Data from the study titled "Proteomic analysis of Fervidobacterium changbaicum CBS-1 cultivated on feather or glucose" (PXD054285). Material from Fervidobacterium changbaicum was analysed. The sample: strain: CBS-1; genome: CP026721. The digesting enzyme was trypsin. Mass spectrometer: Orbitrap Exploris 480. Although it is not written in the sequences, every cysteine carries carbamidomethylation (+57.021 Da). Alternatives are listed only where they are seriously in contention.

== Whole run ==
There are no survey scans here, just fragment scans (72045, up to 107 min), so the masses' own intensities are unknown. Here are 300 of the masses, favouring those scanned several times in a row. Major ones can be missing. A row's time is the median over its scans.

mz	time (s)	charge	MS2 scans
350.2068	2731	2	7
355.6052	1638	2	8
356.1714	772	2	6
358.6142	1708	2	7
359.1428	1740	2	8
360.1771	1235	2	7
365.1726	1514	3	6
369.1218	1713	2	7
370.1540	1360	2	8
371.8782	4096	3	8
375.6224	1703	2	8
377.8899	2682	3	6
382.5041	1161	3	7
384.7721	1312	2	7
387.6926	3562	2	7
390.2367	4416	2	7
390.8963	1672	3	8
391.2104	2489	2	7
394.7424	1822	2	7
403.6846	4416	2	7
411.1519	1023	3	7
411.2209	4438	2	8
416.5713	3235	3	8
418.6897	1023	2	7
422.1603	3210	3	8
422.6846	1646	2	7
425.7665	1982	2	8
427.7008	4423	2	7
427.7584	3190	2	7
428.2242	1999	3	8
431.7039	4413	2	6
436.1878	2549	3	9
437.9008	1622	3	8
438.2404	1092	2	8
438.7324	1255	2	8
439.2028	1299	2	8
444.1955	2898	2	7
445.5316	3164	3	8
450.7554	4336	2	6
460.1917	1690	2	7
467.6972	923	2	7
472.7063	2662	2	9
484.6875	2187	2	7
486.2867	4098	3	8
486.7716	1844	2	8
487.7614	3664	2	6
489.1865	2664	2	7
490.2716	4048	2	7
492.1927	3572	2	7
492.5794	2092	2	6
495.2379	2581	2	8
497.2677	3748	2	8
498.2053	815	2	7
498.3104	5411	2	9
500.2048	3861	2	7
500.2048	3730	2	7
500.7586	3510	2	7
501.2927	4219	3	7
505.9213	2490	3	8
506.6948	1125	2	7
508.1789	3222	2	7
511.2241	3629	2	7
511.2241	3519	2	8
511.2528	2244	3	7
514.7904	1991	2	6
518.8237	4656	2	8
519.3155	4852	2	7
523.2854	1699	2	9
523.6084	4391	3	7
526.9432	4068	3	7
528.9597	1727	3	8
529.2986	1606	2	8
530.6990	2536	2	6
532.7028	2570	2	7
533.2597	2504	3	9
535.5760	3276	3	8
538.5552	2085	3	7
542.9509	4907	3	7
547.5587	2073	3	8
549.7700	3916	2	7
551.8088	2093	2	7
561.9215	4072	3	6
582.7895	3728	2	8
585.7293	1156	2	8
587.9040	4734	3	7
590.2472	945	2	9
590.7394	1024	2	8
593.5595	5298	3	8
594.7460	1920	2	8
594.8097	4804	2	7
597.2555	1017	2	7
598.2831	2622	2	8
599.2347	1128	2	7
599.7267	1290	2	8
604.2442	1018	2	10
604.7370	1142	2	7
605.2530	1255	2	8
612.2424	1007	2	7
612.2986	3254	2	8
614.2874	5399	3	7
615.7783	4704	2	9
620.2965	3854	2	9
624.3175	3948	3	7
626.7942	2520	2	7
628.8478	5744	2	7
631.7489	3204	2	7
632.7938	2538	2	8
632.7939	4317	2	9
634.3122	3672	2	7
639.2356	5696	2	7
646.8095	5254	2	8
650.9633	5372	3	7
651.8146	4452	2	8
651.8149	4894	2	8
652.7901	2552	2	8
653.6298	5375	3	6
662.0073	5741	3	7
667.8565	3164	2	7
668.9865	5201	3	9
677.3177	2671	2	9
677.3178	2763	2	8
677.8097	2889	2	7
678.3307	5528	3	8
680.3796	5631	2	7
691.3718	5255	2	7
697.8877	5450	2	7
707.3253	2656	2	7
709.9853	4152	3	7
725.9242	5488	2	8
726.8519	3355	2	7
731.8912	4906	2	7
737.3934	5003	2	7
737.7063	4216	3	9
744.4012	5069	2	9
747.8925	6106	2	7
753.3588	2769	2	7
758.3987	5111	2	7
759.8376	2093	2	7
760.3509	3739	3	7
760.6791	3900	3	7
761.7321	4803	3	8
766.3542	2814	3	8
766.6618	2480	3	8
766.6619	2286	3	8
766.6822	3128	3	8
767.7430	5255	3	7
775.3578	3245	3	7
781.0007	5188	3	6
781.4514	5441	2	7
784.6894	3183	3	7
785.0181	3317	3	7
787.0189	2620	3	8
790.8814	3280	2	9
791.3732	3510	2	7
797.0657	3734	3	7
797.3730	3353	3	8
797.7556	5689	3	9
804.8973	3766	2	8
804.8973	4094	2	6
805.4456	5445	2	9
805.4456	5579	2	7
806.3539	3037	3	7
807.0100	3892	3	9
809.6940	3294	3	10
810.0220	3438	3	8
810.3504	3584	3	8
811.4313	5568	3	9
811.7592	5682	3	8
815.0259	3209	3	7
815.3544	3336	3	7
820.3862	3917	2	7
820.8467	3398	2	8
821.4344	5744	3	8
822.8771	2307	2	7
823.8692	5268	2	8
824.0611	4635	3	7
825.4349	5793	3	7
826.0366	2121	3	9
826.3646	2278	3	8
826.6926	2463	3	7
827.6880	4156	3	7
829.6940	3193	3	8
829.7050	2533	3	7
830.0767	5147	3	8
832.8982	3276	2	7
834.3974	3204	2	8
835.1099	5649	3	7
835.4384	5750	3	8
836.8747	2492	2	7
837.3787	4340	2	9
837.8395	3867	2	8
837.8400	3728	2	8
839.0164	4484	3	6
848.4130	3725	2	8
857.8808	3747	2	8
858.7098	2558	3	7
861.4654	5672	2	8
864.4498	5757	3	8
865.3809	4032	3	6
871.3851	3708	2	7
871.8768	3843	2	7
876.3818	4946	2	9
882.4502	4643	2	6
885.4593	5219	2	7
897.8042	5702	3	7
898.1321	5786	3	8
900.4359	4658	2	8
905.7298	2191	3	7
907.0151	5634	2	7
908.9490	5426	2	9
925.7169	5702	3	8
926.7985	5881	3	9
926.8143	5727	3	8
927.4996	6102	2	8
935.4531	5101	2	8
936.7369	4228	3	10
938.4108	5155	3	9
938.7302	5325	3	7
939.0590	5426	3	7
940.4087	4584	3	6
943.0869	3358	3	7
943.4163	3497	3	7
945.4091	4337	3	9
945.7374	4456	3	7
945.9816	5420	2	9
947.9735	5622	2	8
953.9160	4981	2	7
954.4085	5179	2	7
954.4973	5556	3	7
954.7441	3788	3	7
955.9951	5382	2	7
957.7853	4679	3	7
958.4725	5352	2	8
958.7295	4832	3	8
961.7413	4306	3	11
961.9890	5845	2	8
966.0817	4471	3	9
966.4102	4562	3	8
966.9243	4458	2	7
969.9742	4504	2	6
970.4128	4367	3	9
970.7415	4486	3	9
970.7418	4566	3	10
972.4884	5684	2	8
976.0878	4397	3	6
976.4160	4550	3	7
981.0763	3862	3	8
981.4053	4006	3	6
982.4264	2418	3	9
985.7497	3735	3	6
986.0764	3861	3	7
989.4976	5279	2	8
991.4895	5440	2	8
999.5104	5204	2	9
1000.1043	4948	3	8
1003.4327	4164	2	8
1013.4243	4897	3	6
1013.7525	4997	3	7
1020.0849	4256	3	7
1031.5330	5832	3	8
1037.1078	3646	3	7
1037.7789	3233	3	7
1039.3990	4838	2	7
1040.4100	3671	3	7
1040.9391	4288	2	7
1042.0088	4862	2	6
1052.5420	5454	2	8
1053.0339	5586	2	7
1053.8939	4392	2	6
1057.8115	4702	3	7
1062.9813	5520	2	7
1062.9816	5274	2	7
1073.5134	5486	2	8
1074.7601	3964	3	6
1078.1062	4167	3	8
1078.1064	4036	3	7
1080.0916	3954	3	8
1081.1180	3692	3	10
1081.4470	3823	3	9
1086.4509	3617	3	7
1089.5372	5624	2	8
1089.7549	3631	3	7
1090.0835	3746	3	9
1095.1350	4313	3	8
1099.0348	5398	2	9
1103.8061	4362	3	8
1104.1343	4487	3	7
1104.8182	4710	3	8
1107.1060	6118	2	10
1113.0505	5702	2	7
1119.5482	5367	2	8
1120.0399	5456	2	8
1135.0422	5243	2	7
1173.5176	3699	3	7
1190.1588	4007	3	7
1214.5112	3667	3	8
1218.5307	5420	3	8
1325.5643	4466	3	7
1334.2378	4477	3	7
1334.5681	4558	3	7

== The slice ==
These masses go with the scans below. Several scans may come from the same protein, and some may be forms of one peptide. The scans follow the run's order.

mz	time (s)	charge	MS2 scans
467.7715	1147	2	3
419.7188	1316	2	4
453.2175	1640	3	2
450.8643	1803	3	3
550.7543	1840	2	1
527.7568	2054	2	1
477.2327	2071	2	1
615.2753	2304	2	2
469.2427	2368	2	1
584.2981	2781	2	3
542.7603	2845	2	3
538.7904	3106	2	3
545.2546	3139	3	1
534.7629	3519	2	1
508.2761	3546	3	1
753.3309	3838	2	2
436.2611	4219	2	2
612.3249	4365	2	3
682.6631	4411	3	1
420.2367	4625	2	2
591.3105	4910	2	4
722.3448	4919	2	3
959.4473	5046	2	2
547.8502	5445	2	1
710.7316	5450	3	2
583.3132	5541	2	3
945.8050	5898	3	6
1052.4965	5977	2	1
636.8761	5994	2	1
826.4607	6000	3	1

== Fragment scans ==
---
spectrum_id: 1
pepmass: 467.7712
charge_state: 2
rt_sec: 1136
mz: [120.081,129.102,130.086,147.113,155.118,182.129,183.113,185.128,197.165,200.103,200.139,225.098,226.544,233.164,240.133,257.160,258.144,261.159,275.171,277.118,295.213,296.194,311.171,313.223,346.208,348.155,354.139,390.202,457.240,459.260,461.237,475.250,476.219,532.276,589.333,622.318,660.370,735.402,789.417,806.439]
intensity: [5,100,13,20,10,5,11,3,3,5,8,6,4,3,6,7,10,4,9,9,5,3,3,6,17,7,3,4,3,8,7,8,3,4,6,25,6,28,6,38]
Peaks accounted for: 147.113 y1, 275.171 y2, 346.208 y3, 475.250 y4, 622.318 y5, 735.402 y6, 806.439 y7, 200.139 b2, 313.223 b3, 589.333 b5, 660.370 b6, 129.102 y1-H2O, 130.086 y1-NH3, 257.160 y2-H2O, 258.144 y2-NH3, 457.240 y4-H2O, 789.417 y7-NH3, 182.129 b2-H2O, 183.113 b2-NH3, 295.213 b3-H2O, 296.194 b3-NH3, 459.260 parent-NH3(2+), 185.128 internal-AI, 200.103 internal-AQ, 233.164 internal-IF-CO, 261.159 internal-IF, 277.118 internal-FE, 348.155 internal-FEA, 390.202 internal-IFE, 461.237 internal-AIFE, 120.081 F immonium
Top hit: KAIFEAQK
Certainty: 99%

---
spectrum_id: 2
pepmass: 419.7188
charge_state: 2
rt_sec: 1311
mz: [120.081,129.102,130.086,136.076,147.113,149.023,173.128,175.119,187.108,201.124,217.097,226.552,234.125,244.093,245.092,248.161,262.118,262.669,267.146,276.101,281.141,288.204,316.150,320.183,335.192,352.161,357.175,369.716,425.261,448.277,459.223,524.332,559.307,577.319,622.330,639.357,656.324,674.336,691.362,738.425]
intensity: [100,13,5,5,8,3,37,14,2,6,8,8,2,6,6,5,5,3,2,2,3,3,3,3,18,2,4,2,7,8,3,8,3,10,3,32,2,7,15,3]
Peaks accounted for: 147.113 y1, 248.161 y2, 335.192 y3, 448.277 y4, 577.319 y5, 691.362 y6, 262.118 b2, 129.102 y1-H2O, 130.086 y1-NH3, 559.307 y5-H2O, 674.336 y6-NH3, 245.092 b2-NH3, 234.125 a2, 173.128 internal-IS-CO, 201.124 internal-IS, 244.093 internal-NE, 357.175 internal-NEI, 120.081 F immonium
Top hit: FNEISTK
Certainty: 99%

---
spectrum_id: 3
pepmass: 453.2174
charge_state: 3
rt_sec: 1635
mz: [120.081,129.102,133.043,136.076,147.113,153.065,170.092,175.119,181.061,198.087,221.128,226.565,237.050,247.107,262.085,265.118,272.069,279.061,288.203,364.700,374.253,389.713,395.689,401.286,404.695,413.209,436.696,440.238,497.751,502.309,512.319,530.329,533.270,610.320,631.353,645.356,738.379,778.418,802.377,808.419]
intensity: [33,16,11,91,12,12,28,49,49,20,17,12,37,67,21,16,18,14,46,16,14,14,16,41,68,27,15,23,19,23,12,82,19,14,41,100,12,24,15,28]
Peaks accounted for: 147.113 y1, 374.253 y3, 502.309 y4, 631.353 y5, 778.418 y6, 389.713 y6(2+), 440.238 y7(2+), 497.751 y8(2+), 533.270 y9(2+), 129.102 y1-H2O, 265.118 a2, 120.081 F immonium, 136.076 Y immonium
Top hit: EYADTFEQARK
Certainty: 99%

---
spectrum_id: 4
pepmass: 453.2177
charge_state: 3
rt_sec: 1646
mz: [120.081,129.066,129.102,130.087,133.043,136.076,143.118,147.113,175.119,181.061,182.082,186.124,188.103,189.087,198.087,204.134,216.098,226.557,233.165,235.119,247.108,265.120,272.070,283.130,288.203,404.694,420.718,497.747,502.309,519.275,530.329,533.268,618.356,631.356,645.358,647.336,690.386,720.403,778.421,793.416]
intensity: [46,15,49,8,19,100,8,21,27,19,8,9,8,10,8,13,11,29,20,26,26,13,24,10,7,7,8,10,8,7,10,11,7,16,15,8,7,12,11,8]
Same precursor as scan 3 and at about the same time. Recurring here: scan 3's y1, y4, y5, y6, y8(2+) and y9(2+).
Peaks accounted for: 147.113 y1, 502.309 y4, 631.356 y5, 778.421 y6, 497.747 y8(2+), 533.268 y9(2+), 129.102 y1-H2O, 130.087 y1-NH3, 265.120 a2, 120.081 F immonium, 136.076 Y immonium
Top hit: EYADTFEQARK
Certainty: 99%

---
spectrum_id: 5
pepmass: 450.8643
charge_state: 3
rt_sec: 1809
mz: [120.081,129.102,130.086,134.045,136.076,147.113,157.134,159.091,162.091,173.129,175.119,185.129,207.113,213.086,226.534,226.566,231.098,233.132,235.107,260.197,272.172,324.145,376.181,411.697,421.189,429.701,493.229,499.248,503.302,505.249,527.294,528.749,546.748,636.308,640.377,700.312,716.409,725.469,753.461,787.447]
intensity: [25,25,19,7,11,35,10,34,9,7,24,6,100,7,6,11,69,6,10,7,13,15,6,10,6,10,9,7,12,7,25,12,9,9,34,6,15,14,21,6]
Peaks accounted for: 134.045 y1, 231.098 y2, 235.107 b2, 421.189 b3, 213.086 y2-H2O, 207.113 a2, 120.081 F immonium, 159.091 W immonium
Top hit: SFWHSKEM(+15.99)APD
Certainty: 45%

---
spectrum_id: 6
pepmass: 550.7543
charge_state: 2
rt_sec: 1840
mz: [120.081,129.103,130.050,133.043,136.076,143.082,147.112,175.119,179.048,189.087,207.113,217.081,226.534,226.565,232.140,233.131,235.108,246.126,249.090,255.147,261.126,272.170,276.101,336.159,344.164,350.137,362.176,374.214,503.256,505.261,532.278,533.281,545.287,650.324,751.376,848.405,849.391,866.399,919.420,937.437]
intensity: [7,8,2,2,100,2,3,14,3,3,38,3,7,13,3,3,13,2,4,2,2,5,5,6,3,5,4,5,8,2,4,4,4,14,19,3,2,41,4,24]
Peaks accounted for: 175.119 y1, 374.214 y3, 503.256 y4, 650.324 y5, 751.376 y6, 866.399 y7, 937.437 y8, 235.108 b2, 350.137 b3, 919.420 y8-H2O, 207.113 a2, 189.087 internal-DT-CO, 217.081 internal-DT, 120.081 F immonium, 136.076 Y immonium
Top hit: YADTFEQAR
Certainty: 99%

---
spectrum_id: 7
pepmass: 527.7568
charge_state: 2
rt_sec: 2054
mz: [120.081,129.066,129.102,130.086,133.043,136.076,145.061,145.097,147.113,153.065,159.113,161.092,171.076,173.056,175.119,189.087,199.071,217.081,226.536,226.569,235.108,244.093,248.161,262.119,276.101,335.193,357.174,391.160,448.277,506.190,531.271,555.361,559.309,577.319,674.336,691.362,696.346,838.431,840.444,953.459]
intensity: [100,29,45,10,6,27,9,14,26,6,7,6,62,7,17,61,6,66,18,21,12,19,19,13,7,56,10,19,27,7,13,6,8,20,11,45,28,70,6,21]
Compared with scan 2, this peptide measures about 216.08 Da heavier. Shared peaks include scan 2's y1, y2, y3, y4, y5 and y6.
Peaks accounted for: 147.113 y1, 248.161 y2, 335.193 y3, 448.277 y4, 577.319 y5, 691.362 y6, 838.431 y7, 953.459 y8, 217.081 b2, 129.102 y1-H2O, 130.086 y1-NH3, 559.309 y5-H2O, 674.336 y6-NH3, 199.071 b2-H2O, 189.087 a2, 244.093 internal-NE, 262.119 internal-FN, 357.174 internal-NEI, 391.160 internal-FNE, 506.190 internal-DFNE, 120.081 F immonium
Top hit: TDFNEISTK
Certainty: 99%

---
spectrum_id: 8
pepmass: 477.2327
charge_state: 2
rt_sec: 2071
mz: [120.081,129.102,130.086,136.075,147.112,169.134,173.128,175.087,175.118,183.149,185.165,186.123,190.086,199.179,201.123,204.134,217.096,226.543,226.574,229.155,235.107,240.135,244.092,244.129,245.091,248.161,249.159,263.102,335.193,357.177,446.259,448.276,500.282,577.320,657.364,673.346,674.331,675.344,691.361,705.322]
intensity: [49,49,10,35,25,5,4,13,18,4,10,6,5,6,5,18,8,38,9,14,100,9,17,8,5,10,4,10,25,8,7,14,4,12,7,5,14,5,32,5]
Against scan 7, this peptide measures about 101.05 Da lighter. Recurring here: scan 7's y1, y2, y3, y4, y5 and y6.
Peaks accounted for: 147.112 y1, 248.161 y2, 335.193 y3, 448.276 y4, 577.320 y5, 691.361 y6, 263.102 b2, 129.102 y1-H2O, 130.086 y1-NH3, 673.346 y6-H2O, 674.331 y6-NH3, 245.091 b2-H2O, 235.107 a2, 173.128 internal-IS-CO, 201.123 internal-IS, 244.092 internal-NE, 357.177 internal-NEI, 120.081 F immonium
Top hit: DFNEISTK
Certainty: 99%

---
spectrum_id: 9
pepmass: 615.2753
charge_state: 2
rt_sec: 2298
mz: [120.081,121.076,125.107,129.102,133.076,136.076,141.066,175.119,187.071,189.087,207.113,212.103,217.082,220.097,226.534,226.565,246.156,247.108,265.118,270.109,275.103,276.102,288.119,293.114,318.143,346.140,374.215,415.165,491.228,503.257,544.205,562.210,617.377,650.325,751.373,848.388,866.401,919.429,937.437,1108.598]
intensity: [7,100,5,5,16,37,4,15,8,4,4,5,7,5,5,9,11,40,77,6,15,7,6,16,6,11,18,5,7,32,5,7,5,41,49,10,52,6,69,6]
Compared with scan 3, this peptide measures about 128.09 Da lighter. Moved by the same mass: scan 3's y3 to 246.156 (y2 here), y4 to 374.215 (y3 here), y5 to 503.257 (y4 here), y6 to 650.325 (y5 here).
Peaks accounted for: 175.119 y1, 246.156 y2, 374.215 y3, 503.257 y4, 650.325 y5, 751.373 y6, 866.401 y7, 937.437 y8, 293.114 b2, 848.388 y7-H2O, 919.429 y8-H2O, 275.103 b2-H2O, 346.140 b3-H2O, 562.210 b5-H2O, 265.118 a2, 187.071 internal-AD, 189.087 internal-DT-CO, 217.082 internal-DT, 270.109 internal-ADT-H2O, 288.119 internal-ADT, 120.081 F immonium, 136.076 Y immonium
Top hit: EYADTFEQAR
Certainty: 99%

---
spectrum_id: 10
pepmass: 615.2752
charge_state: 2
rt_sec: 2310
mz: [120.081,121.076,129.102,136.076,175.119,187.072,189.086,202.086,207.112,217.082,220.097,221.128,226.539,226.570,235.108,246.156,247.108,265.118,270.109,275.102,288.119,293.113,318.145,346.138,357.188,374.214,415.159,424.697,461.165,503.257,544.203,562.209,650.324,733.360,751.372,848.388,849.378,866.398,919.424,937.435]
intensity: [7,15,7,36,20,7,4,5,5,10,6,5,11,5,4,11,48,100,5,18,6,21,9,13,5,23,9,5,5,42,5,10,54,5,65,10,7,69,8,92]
The same precursor as scan 9 and at about the same time. The peaks in common include scan 9's y1, y2, y3, y4, y5, y6, y7 and y8.
Peaks accounted for: 175.119 y1, 246.156 y2, 374.214 y3, 503.257 y4, 650.324 y5, 751.372 y6, 866.398 y7, 937.435 y8, 293.113 b2, 357.188 y3-NH3, 733.360 y6-H2O, 848.388 y7-H2O, 849.378 y7-NH3, 424.697 y7-H2O(2+), 919.424 y8-H2O, 275.102 b2-H2O, 346.138 b3-H2O, 461.165 b4-H2O, 562.209 b5-H2O, 265.118 a2, 187.072 internal-AD, 189.086 internal-DT-CO, 207.112 internal-YA-CO, 217.082 internal-DT, 235.108 internal-YA, 270.109 internal-ADT-H2O, 288.119 internal-ADT, 120.081 F immonium, 136.076 Y immonium
Top hit: EYADTFEQAR
Certainty: 99%

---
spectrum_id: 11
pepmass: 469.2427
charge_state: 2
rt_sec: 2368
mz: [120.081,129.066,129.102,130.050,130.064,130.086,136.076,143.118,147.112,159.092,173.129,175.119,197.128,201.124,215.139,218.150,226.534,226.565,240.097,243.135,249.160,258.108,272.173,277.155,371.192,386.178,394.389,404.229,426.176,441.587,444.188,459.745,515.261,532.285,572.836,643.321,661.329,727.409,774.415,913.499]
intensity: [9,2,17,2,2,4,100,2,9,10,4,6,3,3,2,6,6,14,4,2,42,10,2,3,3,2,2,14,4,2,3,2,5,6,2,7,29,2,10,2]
Peaks accounted for: 147.112 y1, 218.150 y2, 404.229 y3, 532.285 y4, 661.329 y5, 774.415 y6, 277.155 b2, 129.102 y1-H2O, 130.086 y1-NH3, 201.124 y2-NH3, 515.261 y4-NH3, 643.321 y5-H2O, 249.160 a2, 215.139 internal-IE-CO, 240.097 internal-EQ-H2O, 243.135 internal-IE, 258.108 internal-EQ, 371.192 internal-IEQ, 426.176 internal-EQW-H2O, 444.188 internal-EQW, 136.076 Y immonium, 159.092 W immonium
Top hit: YIEQWAK
Certainty: 99%

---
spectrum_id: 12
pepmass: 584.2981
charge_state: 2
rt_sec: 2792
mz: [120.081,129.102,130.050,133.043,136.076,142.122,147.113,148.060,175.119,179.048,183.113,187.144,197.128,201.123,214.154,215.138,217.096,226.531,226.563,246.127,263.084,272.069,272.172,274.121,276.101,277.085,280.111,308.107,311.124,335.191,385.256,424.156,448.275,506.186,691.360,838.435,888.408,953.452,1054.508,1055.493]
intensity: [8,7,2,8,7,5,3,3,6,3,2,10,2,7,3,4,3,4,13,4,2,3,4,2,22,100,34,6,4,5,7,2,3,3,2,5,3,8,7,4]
Relative to scan 7, this peptide measures about 113.08 Da heavier. Shared peaks include scan 7's y1, y3, y4, y6, y7 and y8.
Peaks accounted for: 147.113 y1, 335.191 y3, 448.275 y4, 691.360 y6, 838.435 y7, 953.452 y8, 1054.508 y9, 215.138 b2, 129.102 y1-H2O, 197.128 b2-H2O, 187.144 a2, 120.081 F immonium
Top hit: LTDFNEISTK
Certainty: 99%

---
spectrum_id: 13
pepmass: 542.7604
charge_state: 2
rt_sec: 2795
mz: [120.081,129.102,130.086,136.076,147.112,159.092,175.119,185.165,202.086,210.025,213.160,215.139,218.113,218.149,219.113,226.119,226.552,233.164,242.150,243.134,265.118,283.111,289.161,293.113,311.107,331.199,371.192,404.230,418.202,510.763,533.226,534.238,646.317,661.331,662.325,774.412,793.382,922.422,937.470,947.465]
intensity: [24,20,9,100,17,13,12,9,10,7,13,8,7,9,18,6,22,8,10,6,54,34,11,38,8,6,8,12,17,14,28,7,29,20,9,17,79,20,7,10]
Against scan 11, the neutral mass is about 147.04 Da heavier. Recurring here: scan 11's y1, y2, y3, y5 and y6.
Peaks accounted for: 147.112 y1, 218.149 y2, 404.230 y3, 661.331 y5, 774.412 y6, 937.470 y7, 311.107 b2, 129.102 y1-H2O, 130.086 y1-NH3, 283.111 a2, 510.763 parent-CH4SO(2+), 534.238 parent-NH3(2+), 371.192 internal-IEQ, 136.076 Y immonium, 159.092 W immonium
Top hit: M(+15.99)YIEQWAK
Certainty: 99%

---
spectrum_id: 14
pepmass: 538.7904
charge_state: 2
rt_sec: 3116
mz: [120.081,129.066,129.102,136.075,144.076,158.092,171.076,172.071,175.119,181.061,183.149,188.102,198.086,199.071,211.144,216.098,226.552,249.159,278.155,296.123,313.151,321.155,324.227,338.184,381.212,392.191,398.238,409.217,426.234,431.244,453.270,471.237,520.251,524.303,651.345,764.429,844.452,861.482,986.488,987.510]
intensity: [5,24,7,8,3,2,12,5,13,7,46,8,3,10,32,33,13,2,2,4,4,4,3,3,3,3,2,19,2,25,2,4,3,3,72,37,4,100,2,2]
Peaks accounted for: 175.119 y1, 338.184 y2, 409.217 y3, 651.345 y5, 764.429 y6, 861.482 y7, 431.244 y7(2+), 216.098 b2, 313.151 b3, 426.234 b4, 158.092 y1-NH3, 321.155 y2-NH3, 392.191 y3-NH3, 520.251 y4-H2O, 844.452 y7-NH3, 198.086 b2-H2O, 199.071 b2-NH3, 296.123 b3-NH3, 188.102 a2, 398.238 a4, 183.149 internal-PL-CO, 211.144 internal-PL, 324.227 internal-PLI, 453.270 internal-PLIE, 524.303 internal-PLIEA, 136.075 Y immonium
Top hit: TNPLIEAYR
Certainty: 99%

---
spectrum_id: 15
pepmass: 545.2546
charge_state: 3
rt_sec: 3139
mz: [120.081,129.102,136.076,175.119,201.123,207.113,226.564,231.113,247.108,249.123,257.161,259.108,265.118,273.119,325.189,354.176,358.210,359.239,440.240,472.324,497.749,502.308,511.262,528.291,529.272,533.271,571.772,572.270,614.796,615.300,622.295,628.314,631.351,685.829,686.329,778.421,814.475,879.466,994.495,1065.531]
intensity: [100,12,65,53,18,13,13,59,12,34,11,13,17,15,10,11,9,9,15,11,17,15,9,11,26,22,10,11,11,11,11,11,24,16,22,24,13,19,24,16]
Against scan 4, this peptide measures about 276.11 Da heavier. The peaks in common include scan 4's y4, y5, y6, y8(2+) and y9(2+).
Peaks accounted for: 502.308 y4, 631.351 y5, 778.421 y6, 879.466 y7, 440.240 y7(2+), 994.495 y8, 497.749 y8(2+), 1065.531 y9, 533.271 y9(2+), 614.796 y10(2+), 129.102 y1-H2O, 259.108 b2-H2O, 249.123 a2, 120.081 F immonium, 136.076 Y immonium, 615.300 y10(2+) isotope
Top hit: EFEYADTFEQARK
Certainty: 99%

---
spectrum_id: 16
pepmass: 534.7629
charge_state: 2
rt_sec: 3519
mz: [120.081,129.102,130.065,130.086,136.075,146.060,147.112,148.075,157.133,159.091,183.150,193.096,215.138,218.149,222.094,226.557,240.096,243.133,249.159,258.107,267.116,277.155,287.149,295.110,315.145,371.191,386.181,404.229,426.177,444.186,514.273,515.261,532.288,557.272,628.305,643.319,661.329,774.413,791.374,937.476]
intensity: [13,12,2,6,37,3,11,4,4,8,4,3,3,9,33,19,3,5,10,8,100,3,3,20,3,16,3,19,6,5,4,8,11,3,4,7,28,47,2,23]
Relative to scan 13, the neutral mass is about 16.00 Da lighter. Recurring here: that scan's y1, y2, y3, y5, y6 and y7. Moved by the same mass: that scan's b2 to 295.110.
Peaks accounted for: 147.112 y1, 218.149 y2, 404.229 y3, 532.288 y4, 661.329 y5, 774.413 y6, 937.476 y7, 295.110 b2, 129.102 y1-H2O, 130.086 y1-NH3, 514.273 y4-H2O, 515.261 y4-NH3, 643.319 y5-H2O, 267.116 a2, 215.138 internal-IE-CO, 240.096 internal-EQ-H2O, 243.133 internal-IE, 249.159 internal-YI-CO, 258.107 internal-EQ, 277.155 internal-YI, 287.149 internal-QW-CO, 315.145 internal-QW, 371.191 internal-IEQ, 386.181 internal-QWA, 426.177 internal-EQW-H2O, 444.186 internal-EQW, 557.272 internal-IEQW, 136.075 Y immonium, 159.091 W immonium
Top hit: MYIEQWAK
Certainty: 99%

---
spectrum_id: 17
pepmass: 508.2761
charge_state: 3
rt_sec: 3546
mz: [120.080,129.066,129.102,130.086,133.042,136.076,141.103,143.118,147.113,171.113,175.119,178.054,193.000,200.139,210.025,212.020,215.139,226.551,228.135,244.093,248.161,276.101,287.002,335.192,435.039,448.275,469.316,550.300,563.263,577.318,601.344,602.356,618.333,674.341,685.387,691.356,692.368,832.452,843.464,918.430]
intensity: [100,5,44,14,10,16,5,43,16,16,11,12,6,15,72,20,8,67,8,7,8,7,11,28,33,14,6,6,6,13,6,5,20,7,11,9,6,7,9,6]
Relative to scan 12, this peptide measures about 355.22 Da heavier. Shared peaks include that scan's y1, y3, y4 and y6.
Peaks accounted for: 147.113 y1, 248.161 y2, 335.192 y3, 448.275 y4, 577.318 y5, 691.356 y6, 228.135 b2, 469.316 b4, 685.387 b6, 832.452 b7, 129.102 y1-H2O, 130.086 y1-NH3, 674.341 y6-NH3, 200.139 a2, 120.080 F immonium
Top hit: NLKLTDFNEISTK
Certainty: 99%

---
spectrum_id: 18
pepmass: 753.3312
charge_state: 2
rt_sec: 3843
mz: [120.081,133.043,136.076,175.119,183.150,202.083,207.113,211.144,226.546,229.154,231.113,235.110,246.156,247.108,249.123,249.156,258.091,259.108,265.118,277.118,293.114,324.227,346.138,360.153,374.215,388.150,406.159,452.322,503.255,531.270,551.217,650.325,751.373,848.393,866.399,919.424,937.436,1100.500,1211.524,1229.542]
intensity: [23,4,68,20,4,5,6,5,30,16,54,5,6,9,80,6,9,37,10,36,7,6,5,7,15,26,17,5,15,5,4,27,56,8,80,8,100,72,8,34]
Against scan 15, the neutral mass is about 128.09 Da lighter. Moved by the same mass: scan 15's y4 to 374.215 (y3 here), y5 to 503.255 (y4 here), y6 to 650.325 (y5 here), y7 to 751.373 (y6 here), y8 to 866.399 (y7 here).
Peaks accounted for: 175.119 y1, 246.156 y2, 374.215 y3, 503.255 y4, 650.325 y5, 751.373 y6, 866.399 y7, 937.436 y8, 1100.500 y9, 1229.542 y10, 277.118 b2, 406.159 b3, 848.393 y7-H2O, 919.424 y8-H2O, 1211.524 y10-H2O, 259.108 b2-H2O, 388.150 b3-H2O, 551.217 b4-H2O, 249.123 a2, 207.113 internal-YA-CO, 235.110 internal-YA, 265.118 internal-EY-CO, 293.114 internal-EY, 120.081 F immonium, 136.076 Y immonium
Top hit: EFEYADTFEQAR
Certainty: 99%

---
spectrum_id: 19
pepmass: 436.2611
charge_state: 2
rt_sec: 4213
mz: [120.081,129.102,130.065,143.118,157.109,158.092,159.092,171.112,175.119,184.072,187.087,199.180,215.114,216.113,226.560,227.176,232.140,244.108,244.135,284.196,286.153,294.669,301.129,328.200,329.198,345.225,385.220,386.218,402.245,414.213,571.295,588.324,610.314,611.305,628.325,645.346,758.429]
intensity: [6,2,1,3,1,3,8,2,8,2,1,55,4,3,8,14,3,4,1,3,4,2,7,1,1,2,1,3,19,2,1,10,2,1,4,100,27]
Peaks accounted for: 175.119 y1, 232.140 y2, 345.225 y3, 402.245 y4, 588.324 y5, 294.669 y5(2+), 645.346 y6, 758.429 y7, 227.176 b2, 284.196 b3, 157.109 y1-H2O, 158.092 y1-NH3, 215.114 y2-NH3, 328.200 y3-NH3, 385.220 y4-NH3, 571.295 y5-NH3, 286.153 y5-NH3(2+), 628.325 y6-NH3, 199.180 a2, 143.118 internal-LG-CO, 171.112 internal-LG, 216.113 internal-GW-CO, 244.108 internal-GW, 301.129 internal-GWG, 414.213 internal-LGWG, 159.092 W immonium
Top hit: ILGWGIGR
Certainty: 99%

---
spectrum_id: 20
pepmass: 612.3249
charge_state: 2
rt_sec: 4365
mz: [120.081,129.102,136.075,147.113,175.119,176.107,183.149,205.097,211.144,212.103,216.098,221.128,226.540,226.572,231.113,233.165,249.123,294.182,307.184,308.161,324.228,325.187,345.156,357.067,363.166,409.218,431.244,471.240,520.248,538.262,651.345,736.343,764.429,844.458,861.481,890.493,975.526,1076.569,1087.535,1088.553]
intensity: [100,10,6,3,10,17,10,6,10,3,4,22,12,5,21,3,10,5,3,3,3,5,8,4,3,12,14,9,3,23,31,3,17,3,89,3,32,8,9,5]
Against scan 14, this peptide measures about 147.07 Da heavier. The peaks in common include that scan's y1, y3, y5, y6, y7 and y7(2+). Shifted by that mass: that scan's b2 to 363.166 (b3 here).
Peaks accounted for: 175.119 y1, 409.218 y3, 538.262 y4, 651.345 y5, 764.429 y6, 861.481 y7, 431.244 y7(2+), 975.526 y8, 1076.569 y9, 249.123 b2, 363.166 b3, 520.248 y4-H2O, 844.458 y7-NH3, 231.113 b2-H2O, 345.156 b3-H2O, 221.128 a2, 183.149 internal-PL-CO, 211.144 internal-PL, 212.103 internal-NP, 216.098 internal-TN, 324.228 internal-PLI, 325.187 internal-NPL, 120.081 F immonium, 136.075 Y immonium
Top hit: FTNPLIEAYR
Certainty: 99%

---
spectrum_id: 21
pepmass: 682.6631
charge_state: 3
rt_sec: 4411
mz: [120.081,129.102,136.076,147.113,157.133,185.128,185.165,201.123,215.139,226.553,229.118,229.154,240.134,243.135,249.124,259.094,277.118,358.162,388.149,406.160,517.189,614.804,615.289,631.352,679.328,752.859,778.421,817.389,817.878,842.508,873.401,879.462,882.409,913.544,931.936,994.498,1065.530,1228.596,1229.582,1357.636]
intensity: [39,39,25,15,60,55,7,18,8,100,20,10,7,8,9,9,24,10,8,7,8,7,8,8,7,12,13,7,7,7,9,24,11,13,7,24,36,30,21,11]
Relative to scan 15, the neutral mass is about 412.23 Da heavier. Recurring here: that scan's y5, y6, y7, y8, y9 and y10(2+).
Peaks accounted for: 147.113 y1, 631.352 y5, 778.421 y6, 879.462 y7, 994.498 y8, 1065.530 y9, 1228.596 y10, 614.804 y10(2+), 1357.636 y11, 679.328 y11(2+), 752.859 y12(2+), 817.389 y13(2+), 185.128 b2, 129.102 y1-H2O, 157.133 a2, 201.123 internal-VE-CO, 229.118 internal-VE, 249.124 internal-TF, 259.094 internal-EE, 277.118 internal-EF, 358.162 internal-VEE, 388.149 internal-EEF-H2O, 406.160 internal-EEF, 120.081 F immonium, 136.076 Y immonium
Top hit: ALVEEFEYADTFEQARK
Certainty: 99%

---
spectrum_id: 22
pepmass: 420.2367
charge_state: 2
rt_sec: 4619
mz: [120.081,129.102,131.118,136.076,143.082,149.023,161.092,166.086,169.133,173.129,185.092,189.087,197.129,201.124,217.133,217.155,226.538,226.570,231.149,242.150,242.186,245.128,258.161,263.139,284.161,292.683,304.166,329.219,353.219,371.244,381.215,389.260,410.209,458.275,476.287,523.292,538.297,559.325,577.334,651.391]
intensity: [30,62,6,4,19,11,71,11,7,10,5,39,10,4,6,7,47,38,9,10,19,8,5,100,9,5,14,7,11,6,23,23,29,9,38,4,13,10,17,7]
Peaks accounted for: 166.086 y1, 263.139 y2, 410.209 y3, 538.297 y4, 651.391 y5, 189.087 b2, 577.334 b5, 245.128 y2-H2O, 284.161 b3-H2O, 559.325 b5-H2O, 161.092 a2, 173.129 internal-SI-CO, 201.124 internal-SI, 242.186 internal-IK, 329.219 internal-SIK, 476.287 internal-SIKF, 120.081 F immonium
Top hit: TSIKFPF
Certainty: 98%

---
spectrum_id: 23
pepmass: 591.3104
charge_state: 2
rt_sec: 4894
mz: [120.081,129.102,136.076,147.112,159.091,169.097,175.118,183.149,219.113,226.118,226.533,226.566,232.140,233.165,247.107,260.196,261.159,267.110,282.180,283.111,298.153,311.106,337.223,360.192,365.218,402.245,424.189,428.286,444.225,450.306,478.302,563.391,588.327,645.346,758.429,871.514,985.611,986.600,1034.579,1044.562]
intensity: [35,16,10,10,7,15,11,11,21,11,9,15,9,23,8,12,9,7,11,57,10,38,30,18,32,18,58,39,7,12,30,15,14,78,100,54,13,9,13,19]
Against scan 19, the neutral mass is about 310.10 Da heavier. Recurring here: scan 19's y1, y2, y4, y5, y6 and y7.
Peaks accounted for: 175.118 y1, 232.140 y2, 402.245 y4, 588.327 y5, 645.346 y6, 758.429 y7, 871.514 y8, 1034.579 y9, 311.106 b2, 424.189 b3, 247.107 b2-CH4SO, 360.192 b3-CH4SO, 283.111 a2, 136.076 Y immonium, 159.091 W immonium
Top hit: M(+15.99)YILGWGIGR
Certainty: 99%

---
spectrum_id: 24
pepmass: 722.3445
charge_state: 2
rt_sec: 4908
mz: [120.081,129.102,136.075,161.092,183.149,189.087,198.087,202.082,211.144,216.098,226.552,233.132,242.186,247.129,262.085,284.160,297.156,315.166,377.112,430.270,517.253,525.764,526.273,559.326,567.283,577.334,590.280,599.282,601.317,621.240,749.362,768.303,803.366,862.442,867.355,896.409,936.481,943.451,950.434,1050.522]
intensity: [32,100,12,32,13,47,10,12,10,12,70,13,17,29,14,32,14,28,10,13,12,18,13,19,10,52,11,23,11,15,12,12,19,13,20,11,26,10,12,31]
Compared with scan 22, this peptide measures about 604.22 Da heavier. Recurring here: that scan's b2 and b5. Moved by the same mass: scan 22's y2 to 867.355 (y7 here).
Peaks accounted for: 247.129 y2, 867.355 y7, 189.087 b2, 430.270 b4, 577.334 b5, 936.481 b8, 1050.522 b9, 525.764 b9(2+), 599.282 b10(2+), 284.160 b3-H2O, 559.326 b5-H2O, 517.253 b9-NH3(2+), 590.280 b10-H2O(2+), 161.092 a2, 242.186 internal-IK, 262.085 internal-NM(+15.99), 377.112 internal-DNM(+15.99), 120.081 F immonium
Top hit: TSIKFPFDNM(+15.99)LD
Certainty: 99%

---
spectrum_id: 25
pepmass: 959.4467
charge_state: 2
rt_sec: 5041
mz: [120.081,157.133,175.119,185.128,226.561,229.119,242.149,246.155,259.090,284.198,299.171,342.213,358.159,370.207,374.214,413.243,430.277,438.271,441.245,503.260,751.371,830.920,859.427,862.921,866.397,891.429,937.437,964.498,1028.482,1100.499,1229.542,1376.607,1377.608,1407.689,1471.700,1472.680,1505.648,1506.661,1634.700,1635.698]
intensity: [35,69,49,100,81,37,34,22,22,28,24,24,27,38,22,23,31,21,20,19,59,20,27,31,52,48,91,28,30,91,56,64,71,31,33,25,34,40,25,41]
Compared with scan 21, the neutral mass is about 128.09 Da lighter. The peaks in common include scan 21's b2. Moved by the same mass: scan 21's y5 to 503.260 (y4 here), y7 to 751.371 (y6 here), y8 to 866.397 (y7 here), y9 to 937.437 (y8 here), y10 to 1100.499 (y9 here).
Peaks accounted for: 175.119 y1, 246.155 y2, 374.214 y3, 503.260 y4, 751.371 y6, 866.397 y7, 937.437 y8, 1100.499 y9, 1229.542 y10, 1376.607 y11, 1505.648 y12, 1634.700 y13, 185.128 b2, 284.198 b3, 413.243 b4, 157.133 a2, 229.119 internal-VE, 259.090 internal-EE, 358.159 internal-VEE, 120.081 F immonium, 1377.608 y11 isotope, 1506.661 y12 isotope, 1635.698 y13 isotope
Top hit: ALVEEFEYADTFEQAR
Certainty: 99%

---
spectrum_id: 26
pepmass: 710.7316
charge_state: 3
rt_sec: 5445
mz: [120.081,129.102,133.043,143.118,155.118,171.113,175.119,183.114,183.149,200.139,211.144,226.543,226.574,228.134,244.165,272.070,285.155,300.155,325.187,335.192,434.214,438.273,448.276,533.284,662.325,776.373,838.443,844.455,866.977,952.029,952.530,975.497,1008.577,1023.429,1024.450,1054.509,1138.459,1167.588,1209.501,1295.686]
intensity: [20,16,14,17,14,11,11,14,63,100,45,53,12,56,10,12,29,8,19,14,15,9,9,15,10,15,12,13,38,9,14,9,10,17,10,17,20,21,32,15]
Relative to scan 17, the neutral mass is about 607.37 Da heavier. Recurring here: scan 17's b2, y3 and y4.
Peaks accounted for: 335.192 y3, 448.276 y4, 1054.509 y9, 1167.588 y10, 1295.686 y11, 866.977 y15(2+), 952.029 y17(2+), 1008.577 y18(2+), 228.134 b2, 285.155 b3, 129.102 y1-H2O, 200.139 a2, 143.118 internal-IG-CO, 171.113 internal-IG, 183.149 internal-IP-CO, 211.144 internal-IP, 325.187 internal-PLN, 438.273 internal-IPLN, 120.081 F immonium, 952.530 y17(2+) isotope
Top hit: NIGIPLNLKLTDFNEISTK
Certainty: 99%

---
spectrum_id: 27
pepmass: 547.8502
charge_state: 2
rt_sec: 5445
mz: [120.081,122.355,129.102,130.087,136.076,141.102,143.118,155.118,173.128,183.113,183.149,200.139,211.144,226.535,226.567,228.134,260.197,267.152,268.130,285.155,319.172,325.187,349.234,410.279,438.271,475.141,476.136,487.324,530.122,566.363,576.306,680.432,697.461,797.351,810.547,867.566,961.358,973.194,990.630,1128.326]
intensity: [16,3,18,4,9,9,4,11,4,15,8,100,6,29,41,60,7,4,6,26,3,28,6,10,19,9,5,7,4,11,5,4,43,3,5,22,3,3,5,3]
Relative to scan 26, this peptide measures about 1035.49 Da lighter. Recurring here: that scan's b2 and b3. Moved by the same mass, divided by the ion's charge: that scan's y11 to 260.197 (y2 here), y15(2+) to 349.234 (y6(2+) here).
Peaks accounted for: 260.197 y2, 487.324 y4, 697.461 y6, 349.234 y6(2+), 810.547 y7, 867.566 y8, 228.134 b2, 285.155 b3, 680.432 y6-NH3, 268.130 b3-NH3, 200.139 a2, 183.149 internal-IP-CO, 211.144 internal-IP, 325.187 internal-PLN, 438.271 internal-IPLN, 566.363 internal-PLNLK
Top hit: NIGIPLNLKL
Certainty: 99%

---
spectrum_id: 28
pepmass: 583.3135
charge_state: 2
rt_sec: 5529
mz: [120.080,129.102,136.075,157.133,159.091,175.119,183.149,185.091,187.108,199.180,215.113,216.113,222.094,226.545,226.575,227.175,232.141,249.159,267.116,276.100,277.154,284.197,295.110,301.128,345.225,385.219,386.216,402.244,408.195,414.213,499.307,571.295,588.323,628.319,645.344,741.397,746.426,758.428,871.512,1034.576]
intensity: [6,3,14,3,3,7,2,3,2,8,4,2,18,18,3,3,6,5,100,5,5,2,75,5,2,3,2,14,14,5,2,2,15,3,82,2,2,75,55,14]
Compared with scan 23, the neutral mass is about 15.99 Da lighter. The peaks in common include that scan's y1, y2, y4, y5, y6, y7, y8 and y9. Shifted by that mass: that scan's b2 to 295.110, b3 to 408.195.
Peaks accounted for: 175.119 y1, 232.141 y2, 345.225 y3, 402.244 y4, 588.323 y5, 645.344 y6, 758.428 y7, 871.512 y8, 1034.576 y9, 295.110 b2, 408.195 b3, 215.113 y2-NH3, 385.219 y4-NH3, 571.295 y5-NH3, 628.319 y6-NH3, 741.397 y7-NH3, 267.116 a2, 199.180 internal-IL-CO, 227.175 internal-IL, 249.159 internal-YI-CO, 277.154 internal-YI, 284.197 internal-ILG, 301.128 internal-GWG, 414.213 internal-LGWG, 136.075 Y immonium, 159.091 W immonium
Top hit: MYILGWGIGR
Certainty: 99%

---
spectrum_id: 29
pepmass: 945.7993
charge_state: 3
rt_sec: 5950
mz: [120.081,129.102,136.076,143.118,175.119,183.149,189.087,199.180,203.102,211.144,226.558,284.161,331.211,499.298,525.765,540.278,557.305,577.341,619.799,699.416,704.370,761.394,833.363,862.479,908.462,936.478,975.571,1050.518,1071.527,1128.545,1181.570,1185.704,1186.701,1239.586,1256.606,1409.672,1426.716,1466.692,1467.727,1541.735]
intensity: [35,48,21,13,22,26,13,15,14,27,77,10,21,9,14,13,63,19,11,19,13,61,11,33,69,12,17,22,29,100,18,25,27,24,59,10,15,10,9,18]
Relative to scan 24, the neutral mass is about 1391.70 Da heavier. Recurring here: that scan's b2, b5, b8, b9 and b9(2+).
Peaks accounted for: 175.119 y1, 331.211 y3, 557.305 y5, 704.370 y6, 761.394 y7, 908.462 y8, 1071.527 y9, 1128.545 y10, 1256.606 y11, 1426.716 y13, 1541.735 y14, 189.087 b2, 577.341 b5, 936.478 b8, 1050.518 b9, 525.765 b9(2+), 1181.570 b10, 1409.672 b12, 1466.692 b13, 540.278 y5-NH3, 1239.586 y11-NH3, 619.799 y11-H2O(2+), 284.161 b3-H2O, 120.081 F immonium, 136.076 Y immonium
Top hit: TSIKFPFDNMLDGIQGYFGFPEGVR
Certainty: 99%

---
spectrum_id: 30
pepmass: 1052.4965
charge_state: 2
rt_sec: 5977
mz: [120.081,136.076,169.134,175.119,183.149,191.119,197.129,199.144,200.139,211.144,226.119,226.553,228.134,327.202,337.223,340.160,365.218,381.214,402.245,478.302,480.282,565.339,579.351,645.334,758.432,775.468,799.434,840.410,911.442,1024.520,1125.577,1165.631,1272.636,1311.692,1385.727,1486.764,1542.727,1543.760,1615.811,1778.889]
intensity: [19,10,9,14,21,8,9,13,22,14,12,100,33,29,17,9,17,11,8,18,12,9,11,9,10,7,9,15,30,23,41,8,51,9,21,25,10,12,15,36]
Relative to scan 28, the neutral mass is about 938.37 Da heavier. Shared peaks include that scan's y1, y4 and y7.
Peaks accounted for: 175.119 y1, 402.245 y4, 758.432 y7, 1165.631 y10, 1542.727 y13, 191.119 a2, 120.081 F immonium, 136.076 Y immonium
Top hit: AFDEVDFDMYILGWGIGR
Certainty: 90%

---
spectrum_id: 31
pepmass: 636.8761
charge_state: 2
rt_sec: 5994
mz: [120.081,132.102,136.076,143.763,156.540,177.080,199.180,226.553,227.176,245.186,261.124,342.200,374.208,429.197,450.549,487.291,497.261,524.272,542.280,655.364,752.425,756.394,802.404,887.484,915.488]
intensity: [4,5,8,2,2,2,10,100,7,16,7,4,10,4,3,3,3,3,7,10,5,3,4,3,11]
Peaks accounted for: 132.102 y1, 245.186 y2, 227.176 b2, 542.280 b5, 655.364 b6, 752.425 b7, 915.488 b8, 524.272 b5-H2O, 199.180 a2, 887.484 a8, 374.208 internal-LPY, 429.197 internal-LAED, 487.291 internal-LPYI, 136.076 Y immonium
Top hit: ILAEDLPYIIL
Certainty: 50%
Lower-ranked matches: LLAEDLPYIIL (confidence 50%)
The sequence fits with Ile and with Leu.

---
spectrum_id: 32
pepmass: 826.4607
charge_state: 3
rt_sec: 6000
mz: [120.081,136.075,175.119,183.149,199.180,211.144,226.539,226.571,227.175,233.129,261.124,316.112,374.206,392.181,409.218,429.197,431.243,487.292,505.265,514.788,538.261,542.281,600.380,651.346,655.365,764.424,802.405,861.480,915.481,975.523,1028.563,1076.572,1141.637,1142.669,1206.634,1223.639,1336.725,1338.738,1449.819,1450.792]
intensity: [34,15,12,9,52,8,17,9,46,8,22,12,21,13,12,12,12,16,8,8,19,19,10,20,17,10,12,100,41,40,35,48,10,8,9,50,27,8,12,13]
Relative to scan 20, the neutral mass is about 1253.73 Da heavier. Shared peaks include that scan's y3, y4, y5, y6, y7, y7(2+), y8 and y9.
Peaks accounted for: 175.119 y1, 409.218 y3, 538.261 y4, 651.346 y5, 764.424 y6, 861.480 y7, 431.243 y7(2+), 975.523 y8, 1076.572 y9, 1223.639 y10, 1336.725 y11, 1449.819 y12, 227.175 b2, 542.281 b5, 655.365 b6, 915.481 b8, 1028.563 b9, 261.124 y4-NH3(2+), 374.206 y6-NH3(2+), 199.180 a2, 183.149 internal-LP-CO, 211.144 internal-LP, 316.112 internal-AED, 429.197 internal-LAED, 487.292 internal-LPYI, 120.081 F immonium, 136.075 Y immonium
Top hit: ILAEDLPYIILFTNPLIEAYR
Certainty: 99%

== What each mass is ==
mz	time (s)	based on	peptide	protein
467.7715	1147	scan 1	KAIFEAQK	ABC transporter substrate-binding protein (A0ABX5QRL8)
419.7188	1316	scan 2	FNEISTK	ABC transporter substrate-binding protein (A0ABX5QRL8)
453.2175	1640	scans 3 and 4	EYADTFEQARK	ABC transporter substrate-binding protein (A0ABX5QRL8)
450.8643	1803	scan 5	SFWHSKEM(+15.99)APD (only a guess)	ABC transporter substrate-binding protein (A0ABX5QRL8), if the peptide is right
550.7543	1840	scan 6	YADTFEQAR	ABC transporter substrate-binding protein (A0ABX5QRL8)
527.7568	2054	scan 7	TDFNEISTK	ABC transporter substrate-binding protein (A0ABX5QRL8)
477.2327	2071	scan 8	DFNEISTK	ABC transporter substrate-binding protein (A0ABX5QRL8)
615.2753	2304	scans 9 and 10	EYADTFEQAR	ABC transporter substrate-binding protein (A0ABX5QRL8)
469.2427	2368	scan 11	YIEQWAK	ABC transporter substrate-binding protein (A0ABX5QRL8)
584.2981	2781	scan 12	LTDFNEISTK	ABC transporter substrate-binding protein (A0ABX5QRL8)
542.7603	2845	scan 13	M(+15.99)YIEQWAK	ABC transporter substrate-binding protein (A0ABX5QRL8)
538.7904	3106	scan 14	TNPLIEAYR	ABC transporter substrate-binding protein (A0ABX5QRL8)
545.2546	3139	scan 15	EFEYADTFEQARK	ABC transporter substrate-binding protein (A0ABX5QRL8)
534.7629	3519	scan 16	MYIEQWAK	ABC transporter substrate-binding protein (A0ABX5QRL8)
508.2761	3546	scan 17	NLKLTDFNEISTK	ABC transporter substrate-binding protein (A0ABX5QRL8)
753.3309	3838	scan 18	EFEYADTFEQAR	ABC transporter substrate-binding protein (A0ABX5QRL8)
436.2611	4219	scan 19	ILGWGIGR	ABC transporter substrate-binding protein (A0ABX5QRL8)
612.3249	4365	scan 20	FTNPLIEAYR	ABC transporter substrate-binding protein (A0ABX5QRL8)
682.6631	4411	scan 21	ALVEEFEYADTFEQARK	ABC transporter substrate-binding protein (A0ABX5QRL8)
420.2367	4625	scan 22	TSIKFPF	ABC transporter substrate-binding protein (A0ABX5QRL8)
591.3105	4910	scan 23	M(+15.99)YILGWGIGR	ABC transporter substrate-binding protein (A0ABX5QRL8)
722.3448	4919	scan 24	TSIKFPFDNM(+15.99)LD	ABC transporter substrate-binding protein (A0ABX5QRL8)
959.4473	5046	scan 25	ALVEEFEYADTFEQAR	ABC transporter substrate-binding protein (A0ABX5QRL8)
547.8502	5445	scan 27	NIGIPLNLKL	ABC transporter substrate-binding protein (A0ABX5QRL8)
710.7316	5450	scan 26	NIGIPLNLKLTDFNEISTK	ABC transporter substrate-binding protein (A0ABX5QRL8)
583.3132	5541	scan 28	MYILGWGIGR	ABC transporter substrate-binding protein (A0ABX5QRL8)
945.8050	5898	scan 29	TSIKFPFDNMLDGIQGYFGFPEGVR	ABC transporter substrate-binding protein (A0ABX5QRL8)
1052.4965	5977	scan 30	AFDEVDFDMYILGWGIGR	ABC transporter substrate-binding protein (A0ABX5QRL8)
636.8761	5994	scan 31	ILAEDLPYIIL (I or L uncertain)	ABC transporter substrate-binding protein (A0ABX5QRL8)
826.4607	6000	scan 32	ILAEDLPYIILFTNPLIEAYR	ABC transporter substrate-binding protein (A0ABX5QRL8)

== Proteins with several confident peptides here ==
- Scans 1, 2, 3, 4, 6, 7, 8, 9, 10, 11, 12, 13, 14, 15, 16, 17, 18, 19, 20, 21, 22, 23, 24, 25, 26, 27, 28, 29, 30, 31 and 32: 27 peptides of ABC transporter substrate-binding protein (CBS1_04840, A0ABX5QRL8). These scans cover residues 457-501 and 532-601 of its 604 residues. Scan 5 may belong here too.